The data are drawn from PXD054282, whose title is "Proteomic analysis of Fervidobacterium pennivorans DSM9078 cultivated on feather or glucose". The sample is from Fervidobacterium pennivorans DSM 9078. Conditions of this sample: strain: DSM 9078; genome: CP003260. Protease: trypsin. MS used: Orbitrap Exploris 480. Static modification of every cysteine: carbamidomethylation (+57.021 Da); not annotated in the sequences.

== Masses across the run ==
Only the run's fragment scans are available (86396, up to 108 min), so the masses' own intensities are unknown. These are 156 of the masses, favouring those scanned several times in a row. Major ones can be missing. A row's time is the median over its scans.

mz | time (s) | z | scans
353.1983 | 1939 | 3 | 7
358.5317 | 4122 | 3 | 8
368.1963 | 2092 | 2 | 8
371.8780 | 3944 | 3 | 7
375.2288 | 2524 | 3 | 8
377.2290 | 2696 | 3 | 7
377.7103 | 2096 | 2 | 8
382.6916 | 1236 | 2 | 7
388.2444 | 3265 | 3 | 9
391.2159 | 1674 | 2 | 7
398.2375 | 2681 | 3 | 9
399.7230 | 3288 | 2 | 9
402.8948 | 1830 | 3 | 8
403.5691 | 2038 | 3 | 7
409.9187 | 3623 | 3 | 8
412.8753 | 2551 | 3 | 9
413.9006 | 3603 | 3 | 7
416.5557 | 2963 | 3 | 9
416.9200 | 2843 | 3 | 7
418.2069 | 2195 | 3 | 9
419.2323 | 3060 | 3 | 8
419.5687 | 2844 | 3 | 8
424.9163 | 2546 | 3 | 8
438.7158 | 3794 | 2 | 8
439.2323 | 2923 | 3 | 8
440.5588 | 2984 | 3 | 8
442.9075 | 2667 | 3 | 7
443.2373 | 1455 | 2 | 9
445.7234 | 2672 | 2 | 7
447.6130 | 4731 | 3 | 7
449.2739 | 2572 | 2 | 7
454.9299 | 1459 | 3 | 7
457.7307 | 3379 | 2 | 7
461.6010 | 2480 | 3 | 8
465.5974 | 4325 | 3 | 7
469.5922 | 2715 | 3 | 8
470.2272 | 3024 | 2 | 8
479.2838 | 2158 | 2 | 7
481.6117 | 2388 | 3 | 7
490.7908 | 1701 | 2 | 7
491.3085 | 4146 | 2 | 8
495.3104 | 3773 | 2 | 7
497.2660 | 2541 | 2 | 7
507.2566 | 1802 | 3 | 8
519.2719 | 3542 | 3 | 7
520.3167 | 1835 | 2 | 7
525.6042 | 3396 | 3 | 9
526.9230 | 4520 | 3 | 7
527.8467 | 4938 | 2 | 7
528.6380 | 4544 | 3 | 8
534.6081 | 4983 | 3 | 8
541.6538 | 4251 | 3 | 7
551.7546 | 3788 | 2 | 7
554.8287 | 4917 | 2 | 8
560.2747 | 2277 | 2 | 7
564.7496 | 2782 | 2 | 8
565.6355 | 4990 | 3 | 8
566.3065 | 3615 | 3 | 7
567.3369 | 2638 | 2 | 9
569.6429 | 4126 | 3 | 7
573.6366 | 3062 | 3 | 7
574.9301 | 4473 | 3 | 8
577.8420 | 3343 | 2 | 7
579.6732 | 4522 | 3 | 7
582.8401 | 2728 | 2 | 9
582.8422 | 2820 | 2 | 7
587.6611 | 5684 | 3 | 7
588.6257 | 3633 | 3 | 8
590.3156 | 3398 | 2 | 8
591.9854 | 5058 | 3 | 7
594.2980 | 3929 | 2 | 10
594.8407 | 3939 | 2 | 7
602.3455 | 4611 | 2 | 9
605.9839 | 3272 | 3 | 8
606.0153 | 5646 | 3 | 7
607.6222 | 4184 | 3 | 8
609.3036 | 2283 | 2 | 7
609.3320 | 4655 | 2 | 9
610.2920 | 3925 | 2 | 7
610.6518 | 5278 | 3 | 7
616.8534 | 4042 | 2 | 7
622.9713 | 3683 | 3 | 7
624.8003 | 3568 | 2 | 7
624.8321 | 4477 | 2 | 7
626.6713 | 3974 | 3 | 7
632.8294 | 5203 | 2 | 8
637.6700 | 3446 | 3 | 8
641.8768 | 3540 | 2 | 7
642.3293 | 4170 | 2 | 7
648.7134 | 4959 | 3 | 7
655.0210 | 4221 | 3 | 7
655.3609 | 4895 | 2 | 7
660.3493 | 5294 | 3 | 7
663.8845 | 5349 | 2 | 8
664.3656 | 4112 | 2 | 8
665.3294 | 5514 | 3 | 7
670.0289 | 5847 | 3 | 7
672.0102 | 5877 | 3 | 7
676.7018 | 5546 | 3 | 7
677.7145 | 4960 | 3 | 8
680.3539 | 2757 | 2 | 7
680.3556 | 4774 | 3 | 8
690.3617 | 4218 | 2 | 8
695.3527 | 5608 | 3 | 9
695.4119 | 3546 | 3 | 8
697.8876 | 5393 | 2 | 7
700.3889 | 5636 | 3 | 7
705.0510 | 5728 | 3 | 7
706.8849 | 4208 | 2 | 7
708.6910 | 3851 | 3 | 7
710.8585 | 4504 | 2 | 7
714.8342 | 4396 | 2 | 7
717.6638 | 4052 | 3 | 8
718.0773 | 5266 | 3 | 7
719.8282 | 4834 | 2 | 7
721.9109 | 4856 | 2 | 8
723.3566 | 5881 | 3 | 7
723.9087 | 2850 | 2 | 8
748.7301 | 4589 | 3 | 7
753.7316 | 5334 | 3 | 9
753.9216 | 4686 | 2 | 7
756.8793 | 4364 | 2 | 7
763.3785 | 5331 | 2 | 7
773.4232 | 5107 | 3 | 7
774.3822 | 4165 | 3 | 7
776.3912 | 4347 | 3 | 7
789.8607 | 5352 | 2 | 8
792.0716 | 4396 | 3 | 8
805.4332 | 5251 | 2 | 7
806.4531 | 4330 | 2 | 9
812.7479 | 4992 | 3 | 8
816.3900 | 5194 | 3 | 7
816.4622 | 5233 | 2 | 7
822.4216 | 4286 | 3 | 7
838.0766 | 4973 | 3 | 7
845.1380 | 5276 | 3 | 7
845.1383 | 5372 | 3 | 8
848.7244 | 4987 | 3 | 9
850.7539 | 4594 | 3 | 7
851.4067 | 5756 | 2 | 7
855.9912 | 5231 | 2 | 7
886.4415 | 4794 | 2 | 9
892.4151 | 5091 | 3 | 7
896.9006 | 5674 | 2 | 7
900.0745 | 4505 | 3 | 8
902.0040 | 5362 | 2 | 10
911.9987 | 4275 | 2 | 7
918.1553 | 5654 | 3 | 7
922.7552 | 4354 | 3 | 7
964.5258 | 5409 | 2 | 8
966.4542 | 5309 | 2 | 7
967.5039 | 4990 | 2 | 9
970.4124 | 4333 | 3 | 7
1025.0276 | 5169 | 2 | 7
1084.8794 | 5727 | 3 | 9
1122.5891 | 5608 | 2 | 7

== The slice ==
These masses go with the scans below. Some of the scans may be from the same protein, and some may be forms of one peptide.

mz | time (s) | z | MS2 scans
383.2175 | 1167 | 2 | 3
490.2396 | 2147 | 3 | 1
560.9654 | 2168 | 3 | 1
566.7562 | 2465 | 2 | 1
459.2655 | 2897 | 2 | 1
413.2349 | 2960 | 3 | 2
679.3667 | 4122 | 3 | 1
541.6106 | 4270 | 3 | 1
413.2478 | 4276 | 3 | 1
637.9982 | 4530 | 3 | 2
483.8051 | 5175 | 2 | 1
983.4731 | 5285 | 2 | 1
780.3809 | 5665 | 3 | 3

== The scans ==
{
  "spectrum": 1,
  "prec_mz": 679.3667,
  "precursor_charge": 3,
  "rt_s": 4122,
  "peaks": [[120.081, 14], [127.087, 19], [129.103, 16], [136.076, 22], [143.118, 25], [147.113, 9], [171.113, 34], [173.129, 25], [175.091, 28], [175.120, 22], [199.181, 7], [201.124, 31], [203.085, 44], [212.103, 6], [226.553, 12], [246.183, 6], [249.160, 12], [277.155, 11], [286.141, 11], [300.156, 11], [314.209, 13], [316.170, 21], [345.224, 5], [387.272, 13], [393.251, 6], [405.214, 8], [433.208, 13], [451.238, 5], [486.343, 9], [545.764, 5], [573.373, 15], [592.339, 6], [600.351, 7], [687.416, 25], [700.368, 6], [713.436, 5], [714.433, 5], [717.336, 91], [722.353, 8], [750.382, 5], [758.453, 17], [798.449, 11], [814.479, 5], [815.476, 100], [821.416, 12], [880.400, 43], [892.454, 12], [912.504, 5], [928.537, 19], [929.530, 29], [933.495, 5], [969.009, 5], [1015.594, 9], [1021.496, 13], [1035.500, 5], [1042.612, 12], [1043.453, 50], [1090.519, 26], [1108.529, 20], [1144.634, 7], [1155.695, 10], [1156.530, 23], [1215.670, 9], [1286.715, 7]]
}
Fragment matches:
| m/z | ion |
|---|---|
| 175.12 | y1 +R |
| 387.27 | y3 +LV |
| 486.34 | y4 +V |
| 573.37 | y5 +S |
| 687.42 | y6 +N |
| 758.45 | y7 +A |
| 815.48 | y8 +G |
| 1015.59 | y10 +SI |
| 1144.63 | y11 +E |
| 1215.67 | y12 +A |
| 1286.72 | y13 +A |
| 933.50 | y18^2+ |
| 969.01 | y19^2+ +A |
| 171.11 | b2 +VA |
| 300.16 | b3 +E |
| 750.38 | b7 |
| 821.42 | b8 +A |
| 892.45 | b9 +A |
| 1021.50 | b10 +E |
| 1108.53 | b11 +S |
| 798.45 | y8-17 |
| 1090.52 | b11-18 |
| 545.76 | b11-18^2+ |
| 143.12 | a2 |
Candidate: VAELAEHAAESIGANSVLVR
Posterior probability: 0.99

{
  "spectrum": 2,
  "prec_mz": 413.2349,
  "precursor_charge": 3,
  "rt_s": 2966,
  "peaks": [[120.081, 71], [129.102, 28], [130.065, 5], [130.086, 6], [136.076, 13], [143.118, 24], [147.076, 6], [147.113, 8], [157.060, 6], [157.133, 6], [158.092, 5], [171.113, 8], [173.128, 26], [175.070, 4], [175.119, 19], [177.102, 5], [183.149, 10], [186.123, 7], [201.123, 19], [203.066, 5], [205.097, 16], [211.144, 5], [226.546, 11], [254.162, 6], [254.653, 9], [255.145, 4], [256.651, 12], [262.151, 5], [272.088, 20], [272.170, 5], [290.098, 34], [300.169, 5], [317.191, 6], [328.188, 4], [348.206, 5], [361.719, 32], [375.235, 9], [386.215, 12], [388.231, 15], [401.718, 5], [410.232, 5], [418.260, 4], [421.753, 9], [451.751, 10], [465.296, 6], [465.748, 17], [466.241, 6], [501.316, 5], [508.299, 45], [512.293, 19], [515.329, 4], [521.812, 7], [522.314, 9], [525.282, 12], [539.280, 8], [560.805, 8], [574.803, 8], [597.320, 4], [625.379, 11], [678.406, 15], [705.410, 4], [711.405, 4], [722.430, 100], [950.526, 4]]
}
Fragment matches:
| m/z | ion |
|---|---|
| 175.12 | y1 +R |
| 262.15 | y2 +S |
| 375.24 | y3 +L |
| 512.29 | y4 +H |
| 256.65 | y4^2+ |
| 625.38 | y5 +L |
| 722.43 | y6 +P |
| 361.72 | y6^2+ |
| 418.26 | y7^2+ +I |
| 201.12 | b2 +IS |
| 158.09 | y1-17 |
| 705.41 | y6-17 |
| 173.13 | a2 |
| 272.09 | int. SSD-18 |
| 290.10 | int. SSD |
Candidate: ISSDIPLHLSR
Posterior probability: 0.99

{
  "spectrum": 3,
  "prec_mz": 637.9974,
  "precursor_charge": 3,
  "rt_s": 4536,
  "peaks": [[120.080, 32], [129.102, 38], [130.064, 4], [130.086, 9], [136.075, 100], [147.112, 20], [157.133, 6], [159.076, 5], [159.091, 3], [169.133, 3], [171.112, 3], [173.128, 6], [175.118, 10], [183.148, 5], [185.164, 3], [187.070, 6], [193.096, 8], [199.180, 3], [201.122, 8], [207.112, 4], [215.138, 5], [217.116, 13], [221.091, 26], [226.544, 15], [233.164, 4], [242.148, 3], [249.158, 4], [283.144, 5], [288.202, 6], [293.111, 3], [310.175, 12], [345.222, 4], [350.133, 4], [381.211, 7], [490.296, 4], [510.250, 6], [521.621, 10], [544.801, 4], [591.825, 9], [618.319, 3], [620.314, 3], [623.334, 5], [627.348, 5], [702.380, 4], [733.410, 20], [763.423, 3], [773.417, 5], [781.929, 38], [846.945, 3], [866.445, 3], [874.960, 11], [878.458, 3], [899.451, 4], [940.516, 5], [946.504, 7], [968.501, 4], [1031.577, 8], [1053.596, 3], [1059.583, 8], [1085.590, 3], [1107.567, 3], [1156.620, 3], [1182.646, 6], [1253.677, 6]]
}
Fragment matches:
| m/z | ion |
|---|---|
| 147.11 | y1 +K |
| 310.18 | y2 +Y |
| 381.21 | y3 +A |
| 510.25 | y4 +E |
| 623.33 | y5 +I |
| 733.41 | y12^2+ |
| 781.93 | y13^2+ +P |
| 521.62 | y13^3+ |
| 874.96 | y15^2+ +GE |
| 221.09 | b2 +YG |
| 350.13 | b3 +E |
| 129.10 | y1-18 |
| 130.09 | y1-17 |
| 773.42 | y13-17^2+ |
| 866.45 | y15-17^2+ |
| 193.10 | a2 |
| 159.08 | int. GE-28 |
| 187.07 | int. GE |
| 120.08 | Imm-F |
| 136.08 | Imm-Y |
Candidate: YGEPPTRVEFLIEAYK
Posterior probability: 0.99

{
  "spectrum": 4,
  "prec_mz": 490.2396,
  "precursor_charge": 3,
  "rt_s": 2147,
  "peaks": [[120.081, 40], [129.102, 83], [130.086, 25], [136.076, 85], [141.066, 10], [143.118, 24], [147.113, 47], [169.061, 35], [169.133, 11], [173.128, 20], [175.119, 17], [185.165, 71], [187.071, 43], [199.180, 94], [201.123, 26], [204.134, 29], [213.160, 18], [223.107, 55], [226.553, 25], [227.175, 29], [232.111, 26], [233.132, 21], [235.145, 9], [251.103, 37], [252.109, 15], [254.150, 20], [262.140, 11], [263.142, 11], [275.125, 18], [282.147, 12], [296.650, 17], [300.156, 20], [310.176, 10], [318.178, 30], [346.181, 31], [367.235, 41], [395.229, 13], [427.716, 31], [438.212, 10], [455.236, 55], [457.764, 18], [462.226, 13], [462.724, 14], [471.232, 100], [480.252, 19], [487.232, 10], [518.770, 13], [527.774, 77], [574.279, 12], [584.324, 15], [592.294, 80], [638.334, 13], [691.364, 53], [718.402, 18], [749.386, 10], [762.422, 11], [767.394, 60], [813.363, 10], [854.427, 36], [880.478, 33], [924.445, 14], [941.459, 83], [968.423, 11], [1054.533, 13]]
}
Fragment matches:
| m/z | ion |
|---|---|
| 175.12 | y1 +R |
| 968.42 | y8 |
| 232.11 | a2 |
| 120.08 | Imm-F |
Candidate: CVIKENSFGVCR
Posterior probability: 0.30
Apparently also in the isolation window: EGLIISYVHHNGK (3+), giving y1 147.11, b2 187.07, y2 204.13, b3 300.16, y3 318.18, y4 455.24, y5 592.29, y6 691.36, y7 854.43, y8 941.46

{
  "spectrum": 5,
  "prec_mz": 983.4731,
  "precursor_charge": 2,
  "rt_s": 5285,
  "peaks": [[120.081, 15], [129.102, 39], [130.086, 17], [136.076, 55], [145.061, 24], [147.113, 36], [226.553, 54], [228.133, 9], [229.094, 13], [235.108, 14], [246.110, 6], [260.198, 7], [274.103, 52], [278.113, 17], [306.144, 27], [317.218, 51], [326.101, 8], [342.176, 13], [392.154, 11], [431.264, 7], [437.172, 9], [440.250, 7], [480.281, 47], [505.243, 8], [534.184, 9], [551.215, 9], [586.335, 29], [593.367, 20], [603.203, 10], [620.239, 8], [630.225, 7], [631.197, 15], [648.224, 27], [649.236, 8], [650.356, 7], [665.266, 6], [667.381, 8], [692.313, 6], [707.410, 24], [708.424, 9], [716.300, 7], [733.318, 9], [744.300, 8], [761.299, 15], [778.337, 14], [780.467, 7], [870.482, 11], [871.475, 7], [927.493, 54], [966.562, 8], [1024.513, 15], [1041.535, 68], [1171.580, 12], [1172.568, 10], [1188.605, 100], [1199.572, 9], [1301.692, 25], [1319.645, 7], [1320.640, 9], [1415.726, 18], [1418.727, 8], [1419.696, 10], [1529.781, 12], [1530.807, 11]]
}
Fragment matches:
| m/z | ion |
|---|---|
| 147.11 | y1 +K |
| 260.20 | y2 +L |
| 317.22 | y3 +G |
| 480.28 | y4 +Y |
| 593.37 | y5 +L |
| 707.41 | y6 +N |
| 870.48 | y7 +Y |
| 927.49 | y8 +G |
| 1041.54 | y9 +N |
| 1188.61 | y10 +F |
| 1301.69 | y11 +L |
| 1415.73 | y12 +N |
| 1529.78 | y13 +N |
| 145.06 | b2 +SG |
| 274.10 | b3 +E |
| 437.17 | b4 +Y |
| 551.22 | b5 +N |
| 778.34 | b7 +NL |
| 129.10 | y1-18 |
| 130.09 | y1-17 |
| 1024.51 | y9-17 |
| 1171.58 | y10-17 |
| 534.18 | b5-17 |
| 648.22 | b6-17 |
| 246.11 | a3 |
| 228.13 | int. NL |
| 229.09 | int. NN |
| 278.11 | int. YN |
| 342.18 | int. NNL |
| 392.15 | int. YNN |
| 505.24 | int. YNNL |
| 120.08 | Imm-F |
| 136.08 | Imm-Y |
Candidate: SGEYNNLFNGYNLYGLK
Posterior probability: 0.99

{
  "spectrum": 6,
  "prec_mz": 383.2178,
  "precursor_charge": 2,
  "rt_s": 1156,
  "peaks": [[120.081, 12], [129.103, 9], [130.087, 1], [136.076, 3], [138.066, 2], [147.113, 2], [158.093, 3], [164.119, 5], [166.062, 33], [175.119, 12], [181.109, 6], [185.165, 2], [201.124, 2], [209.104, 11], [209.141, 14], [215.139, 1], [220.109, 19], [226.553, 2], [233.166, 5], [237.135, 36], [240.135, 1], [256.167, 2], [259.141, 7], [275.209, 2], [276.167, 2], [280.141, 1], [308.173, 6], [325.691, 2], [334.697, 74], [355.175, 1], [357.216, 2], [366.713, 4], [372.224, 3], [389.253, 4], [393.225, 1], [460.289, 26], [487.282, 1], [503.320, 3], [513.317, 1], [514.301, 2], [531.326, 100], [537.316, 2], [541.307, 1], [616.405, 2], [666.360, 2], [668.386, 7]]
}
Fragment matches:
| m/z | ion |
|---|---|
| 175.12 | y1 +R |
| 666.36 | y6 |
| 357.22 | b4 |
| 158.09 | y1-17 |
| 120.08 | Imm-F |
Candidate: VSGLSFR
Posterior probability: 0.25

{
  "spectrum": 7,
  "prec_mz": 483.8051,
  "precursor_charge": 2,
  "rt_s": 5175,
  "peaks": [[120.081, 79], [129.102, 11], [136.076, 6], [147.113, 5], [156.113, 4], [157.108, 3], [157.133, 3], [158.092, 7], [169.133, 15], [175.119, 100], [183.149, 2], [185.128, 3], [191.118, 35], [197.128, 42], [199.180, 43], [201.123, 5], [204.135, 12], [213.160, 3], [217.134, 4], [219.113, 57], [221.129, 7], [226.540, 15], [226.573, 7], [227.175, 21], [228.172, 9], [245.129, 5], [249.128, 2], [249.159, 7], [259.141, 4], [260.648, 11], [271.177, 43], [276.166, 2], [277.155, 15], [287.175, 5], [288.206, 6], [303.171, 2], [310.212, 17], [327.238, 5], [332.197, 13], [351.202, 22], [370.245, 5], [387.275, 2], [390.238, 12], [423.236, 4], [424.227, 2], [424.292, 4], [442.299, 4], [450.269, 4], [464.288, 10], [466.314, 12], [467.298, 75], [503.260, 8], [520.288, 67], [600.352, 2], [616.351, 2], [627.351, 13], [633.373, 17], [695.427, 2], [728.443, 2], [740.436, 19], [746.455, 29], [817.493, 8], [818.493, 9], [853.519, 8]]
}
Fragment matches:
| m/z | ion |
|---|---|
| 147.11 | y1 +K |
| 204.14 | y2 +G |
| 351.20 | y3 +F |
| 464.29 | y4 +L |
| 627.35 | y5 +Y |
| 740.44 | y6 +I |
| 853.52 | y7 +L |
| 227.18 | b2 +IL |
| 129.10 | y1-18 |
| 199.18 | a2 |
| 390.24 | int. LIY |
| 424.23 | int. YLF |
| 120.08 | Imm-F |
| 136.08 | Imm-Y |
Candidate: ILIYLFGK
Posterior probability: 0.99
Apparently also in the isolation window: FALLPFTR (2+), giving y1 175.12, b2 219.11, y2 276.17, b3 332.20, y3 423.24, y4 520.29, y5 633.37, y6 746.46, y7 817.49

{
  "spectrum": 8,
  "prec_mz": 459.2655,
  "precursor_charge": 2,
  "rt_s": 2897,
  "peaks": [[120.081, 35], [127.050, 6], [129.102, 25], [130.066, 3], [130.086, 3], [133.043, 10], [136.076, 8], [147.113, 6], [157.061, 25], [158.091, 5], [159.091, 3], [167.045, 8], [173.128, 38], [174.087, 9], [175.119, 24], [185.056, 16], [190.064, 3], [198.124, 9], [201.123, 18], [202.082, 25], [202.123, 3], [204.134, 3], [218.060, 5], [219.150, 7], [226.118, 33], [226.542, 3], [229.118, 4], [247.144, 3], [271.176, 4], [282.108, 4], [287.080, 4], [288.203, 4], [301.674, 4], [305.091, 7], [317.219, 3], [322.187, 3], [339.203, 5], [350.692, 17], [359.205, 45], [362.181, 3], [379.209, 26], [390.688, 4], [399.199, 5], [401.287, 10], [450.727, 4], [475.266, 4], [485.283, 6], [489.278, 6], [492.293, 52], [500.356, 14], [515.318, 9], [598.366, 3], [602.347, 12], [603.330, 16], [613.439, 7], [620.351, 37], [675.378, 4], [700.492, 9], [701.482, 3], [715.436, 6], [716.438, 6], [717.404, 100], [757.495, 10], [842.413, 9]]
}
Fragment matches:
| m/z | ion |
|---|---|
| 175.12 | y1 +R |
| 288.20 | y2 +I |
| 401.29 | y3 +I |
| 500.36 | y4 +V |
| 613.44 | y5 +L |
| 757.50 | y7 +GS |
| 218.06 | b2 +CG |
| 305.09 | b3 +S |
| 158.09 | y1-17 |
| 271.18 | y2-17 |
| 287.08 | b3-18 |
| 133.04 | a1 |
| 190.06 | a2 |
Candidate: CGSLVIIR
Posterior probability: 0.90

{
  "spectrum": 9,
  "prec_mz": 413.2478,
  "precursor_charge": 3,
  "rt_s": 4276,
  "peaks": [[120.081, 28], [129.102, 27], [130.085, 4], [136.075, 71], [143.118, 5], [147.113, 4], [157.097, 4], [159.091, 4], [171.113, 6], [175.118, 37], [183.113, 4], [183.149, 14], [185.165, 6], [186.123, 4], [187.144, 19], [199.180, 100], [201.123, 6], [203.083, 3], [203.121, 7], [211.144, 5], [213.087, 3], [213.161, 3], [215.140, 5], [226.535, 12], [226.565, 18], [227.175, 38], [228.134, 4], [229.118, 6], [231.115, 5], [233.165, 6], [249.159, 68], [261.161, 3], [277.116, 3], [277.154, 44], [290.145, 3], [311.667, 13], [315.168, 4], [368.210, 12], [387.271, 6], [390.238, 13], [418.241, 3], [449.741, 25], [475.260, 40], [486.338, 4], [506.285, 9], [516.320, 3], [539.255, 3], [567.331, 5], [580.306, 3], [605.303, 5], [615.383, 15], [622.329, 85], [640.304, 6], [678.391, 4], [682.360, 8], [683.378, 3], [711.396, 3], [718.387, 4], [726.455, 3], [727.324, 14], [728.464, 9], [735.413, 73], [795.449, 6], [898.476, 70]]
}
Against scan 7, the neutral mass is about 271.13 Da heavier. Shared peaks include that scan's b2. Shifted by that mass: scan 7's y1 to 418.24 (y3 here), y2 to 475.26 (y4 here), y3 to 622.33 (y5 here), y4 to 735.41 (y6 here), y5 to 898.48 (y7 here).
Fragment matches:
| m/z | ion |
|---|---|
| 175.12 | y1 +R |
| 290.15 | y2 +D |
| 418.24 | y3 +K |
| 475.26 | y4 +G |
| 622.33 | y5 +F |
| 311.67 | y5^2+ |
| 735.41 | y6 +L |
| 368.21 | y6^2+ |
| 898.48 | y7 +Y |
| 449.74 | y7^2+ |
| 506.29 | y8^2+ +I |
| 227.18 | b2 +IL |
| 605.30 | y5-17 |
| 718.39 | y6-17 |
| 199.18 | a2 |
| 186.12 | int. GK |
| 233.17 | int. LF-28 |
| 249.16 | int. IY-28 |
| 261.16 | int. LF |
| 277.15 | int. IY |
| 390.24 | int. LIY |
| 120.08 | Imm-F |
| 136.08 | Imm-Y |
Candidate: ILIYLFGKDR
Posterior probability: 0.99

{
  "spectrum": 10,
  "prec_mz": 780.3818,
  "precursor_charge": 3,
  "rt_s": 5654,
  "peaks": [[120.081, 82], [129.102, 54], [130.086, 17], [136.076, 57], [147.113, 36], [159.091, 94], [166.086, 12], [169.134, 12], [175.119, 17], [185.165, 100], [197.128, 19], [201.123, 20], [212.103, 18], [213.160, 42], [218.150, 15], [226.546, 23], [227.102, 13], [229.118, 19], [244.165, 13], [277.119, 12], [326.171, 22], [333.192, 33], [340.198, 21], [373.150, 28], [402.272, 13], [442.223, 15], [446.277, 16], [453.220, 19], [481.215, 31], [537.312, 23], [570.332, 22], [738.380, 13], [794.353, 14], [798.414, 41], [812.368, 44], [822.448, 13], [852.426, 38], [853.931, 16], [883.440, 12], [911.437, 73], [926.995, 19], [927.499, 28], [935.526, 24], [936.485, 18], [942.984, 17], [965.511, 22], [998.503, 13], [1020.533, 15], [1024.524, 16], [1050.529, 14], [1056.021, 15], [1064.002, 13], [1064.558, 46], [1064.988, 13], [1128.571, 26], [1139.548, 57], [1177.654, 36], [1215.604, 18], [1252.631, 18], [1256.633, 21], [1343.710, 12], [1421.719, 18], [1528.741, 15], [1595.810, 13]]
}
Fragment matches:
| m/z | ion |
|---|---|
| 147.11 | y1 +K |
| 218.15 | y2 +A |
| 402.27 | y4 +AL |
| 935.53 | y8 |
| 1064.56 | y9 +E |
| 1177.65 | y10 +L |
| 1421.72 | y12 +DE |
| 1064.00 | y19^2+ |
| 213.16 | b2 +IV |
| 129.10 | y1-18 |
| 130.09 | y1-17 |
| 201.12 | y2-17 |
| 185.17 | a2 |
| 120.08 | Imm-F |
Candidate: IVTGGNDNFDELEEEFKALAK
Posterior probability: 0.90

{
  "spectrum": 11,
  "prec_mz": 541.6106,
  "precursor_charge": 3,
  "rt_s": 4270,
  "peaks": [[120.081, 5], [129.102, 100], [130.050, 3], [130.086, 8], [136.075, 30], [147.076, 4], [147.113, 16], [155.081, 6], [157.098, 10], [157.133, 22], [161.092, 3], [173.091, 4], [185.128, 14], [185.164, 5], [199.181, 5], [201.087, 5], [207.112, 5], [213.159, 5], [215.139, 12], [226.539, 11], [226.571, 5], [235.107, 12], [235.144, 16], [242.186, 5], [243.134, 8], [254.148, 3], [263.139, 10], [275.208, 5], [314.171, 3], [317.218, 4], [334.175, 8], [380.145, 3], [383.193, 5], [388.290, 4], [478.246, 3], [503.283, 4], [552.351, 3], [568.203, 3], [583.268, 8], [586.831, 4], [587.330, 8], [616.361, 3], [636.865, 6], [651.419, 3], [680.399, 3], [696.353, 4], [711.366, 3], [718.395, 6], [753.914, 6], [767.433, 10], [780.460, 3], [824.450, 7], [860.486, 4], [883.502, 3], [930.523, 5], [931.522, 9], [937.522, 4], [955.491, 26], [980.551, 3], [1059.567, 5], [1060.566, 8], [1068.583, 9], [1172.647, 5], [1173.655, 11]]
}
Fragment matches: -
Candidate: no reliable match
Part of the spectrum fits: IAYVLEADKLADAVK (3+), giving y1 147.11, b2 185.13, y3 317.22, y5 503.28, y9 930.52, y10 1059.57, y11 1172.65

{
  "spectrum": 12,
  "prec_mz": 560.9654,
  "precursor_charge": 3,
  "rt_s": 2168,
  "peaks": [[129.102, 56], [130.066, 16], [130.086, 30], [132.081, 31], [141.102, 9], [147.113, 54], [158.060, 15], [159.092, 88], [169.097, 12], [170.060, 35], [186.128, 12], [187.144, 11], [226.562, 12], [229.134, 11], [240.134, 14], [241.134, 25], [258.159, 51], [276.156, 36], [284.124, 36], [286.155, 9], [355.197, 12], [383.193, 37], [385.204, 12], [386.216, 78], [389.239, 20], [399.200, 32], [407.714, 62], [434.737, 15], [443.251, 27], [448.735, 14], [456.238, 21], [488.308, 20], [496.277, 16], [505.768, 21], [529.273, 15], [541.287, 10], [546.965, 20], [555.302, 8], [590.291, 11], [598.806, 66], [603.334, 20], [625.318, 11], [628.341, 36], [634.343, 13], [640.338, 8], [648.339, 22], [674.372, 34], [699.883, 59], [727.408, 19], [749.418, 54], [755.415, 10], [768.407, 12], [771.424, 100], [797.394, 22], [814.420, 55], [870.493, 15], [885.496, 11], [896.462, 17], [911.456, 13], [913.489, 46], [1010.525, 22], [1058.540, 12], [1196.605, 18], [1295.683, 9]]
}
Fragment matches:
| m/z | ion |
|---|---|
| 1058.54 | y9 |
| 625.32 | y11-17^2+ |
| 187.14 | a2 |
Candidate: TLSLHAPGTYQHSLR
Posterior probability: 0.60
Other contenders: IGSHIVIGGYGVSYMK (confidence 0.05)

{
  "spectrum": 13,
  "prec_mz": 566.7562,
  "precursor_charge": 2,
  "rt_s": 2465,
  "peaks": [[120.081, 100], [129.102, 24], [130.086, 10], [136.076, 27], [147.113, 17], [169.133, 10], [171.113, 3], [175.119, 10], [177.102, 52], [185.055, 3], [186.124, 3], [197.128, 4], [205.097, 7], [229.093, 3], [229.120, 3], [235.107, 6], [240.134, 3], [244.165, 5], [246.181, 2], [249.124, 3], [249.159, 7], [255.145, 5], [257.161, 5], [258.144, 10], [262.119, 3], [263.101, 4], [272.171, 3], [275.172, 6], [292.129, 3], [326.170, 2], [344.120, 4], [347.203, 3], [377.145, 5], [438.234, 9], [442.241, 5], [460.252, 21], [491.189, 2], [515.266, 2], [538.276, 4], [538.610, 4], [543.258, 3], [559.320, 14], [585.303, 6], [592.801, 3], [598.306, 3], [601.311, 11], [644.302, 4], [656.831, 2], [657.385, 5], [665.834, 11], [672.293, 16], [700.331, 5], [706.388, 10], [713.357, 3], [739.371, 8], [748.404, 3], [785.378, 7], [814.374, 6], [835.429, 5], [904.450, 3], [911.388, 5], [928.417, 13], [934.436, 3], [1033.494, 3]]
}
Fragment matches:
| m/z | ion |
|---|---|
| 147.11 | y1 +K |
| 275.17 | y2 +Q |
| 438.23 | y3 +Y |
| 585.30 | y4 +F |
| 700.33 | y5 +D |
| 814.37 | y6 +N |
| 928.42 | y7 +N |
| 205.10 | b2 +GF |
| 129.10 | y1-18 |
| 130.09 | y1-17 |
| 257.16 | y2-18 |
| 258.14 | y2-17 |
| 911.39 | y7-17 |
| 177.10 | a2 |
| 229.09 | int. NN |
| 235.11 | int. DF-28 |
| 262.12 | int. FN |
| 263.10 | int. DF |
| 292.13 | int. YQ |
| 344.12 | int. NND |
| 377.15 | int. NDF |
| 491.19 | int. FNND |
| 120.08 | Imm-F |
| 136.08 | Imm-Y |
Candidate: GFNNDFYQK
Posterior probability: 0.99

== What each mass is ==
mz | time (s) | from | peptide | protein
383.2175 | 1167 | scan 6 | VSGLSFR (only a guess) | Micrococcal nuclease-like nuclease (H9UEV6), if the peptide is right
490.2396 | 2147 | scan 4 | CVIKENSFGVCR (only a guess) | Pyruvate-formate lyase-activating enzyme (H9UCF5), if the peptide is right
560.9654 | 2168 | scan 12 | TLSLHAPGTYQHSLR (uncertain) | Domain HDIG-containing protein (H9UCF9), if the peptide is right
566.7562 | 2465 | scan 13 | GFNNDFYQK | Pyruvate-formate lyase-activating enzyme (H9UCF5)
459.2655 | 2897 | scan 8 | CGSLVIIR | Pyruvate-formate lyase-activating enzyme (H9UCF5)
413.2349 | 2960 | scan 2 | ISSDIPLHLSR | Pyruvate-formate lyase-activating enzyme (H9UCF5)
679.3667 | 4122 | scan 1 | VAELAEHAAESIGANSVLVR | Domain HDIG-containing protein (H9UCF9)
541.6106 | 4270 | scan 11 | unassigned | -
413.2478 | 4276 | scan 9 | ILIYLFGKDR | Micrococcal nuclease-like nuclease (H9UEV6)
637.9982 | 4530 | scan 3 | YGEPPTRVEFLIEAYK | Pyruvate-formate lyase-activating enzyme (H9UCF5)
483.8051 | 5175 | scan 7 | ILIYLFGK | Micrococcal nuclease-like nuclease (H9UEV6)
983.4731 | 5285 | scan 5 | SGEYNNLFNGYNLYGLK | Micrococcal nuclease-like nuclease (H9UEV6)
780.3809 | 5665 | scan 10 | IVTGGNDNFDELEEEFKALAK | Pyruvate-formate lyase-activating enzyme (H9UCF5)

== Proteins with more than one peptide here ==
- Scans 2, 3, 8, 10 and 13: 5 peptides of Pyruvate-formate lyase-activating enzyme (Ferpe_1093, H9UCF5). These scans cover residues 196-204, 233-264, 271-286 and 313-320 of its 347 residues. Scan 4 may belong here too.
- Scans 5, 7 and 9: 3 peptides of Micrococcal nuclease-like nuclease (Ferpe_2001, H9UEV6). These scans cover residues 104-113 and 217-233 of its 266 residues. Scan 6 may belong here too.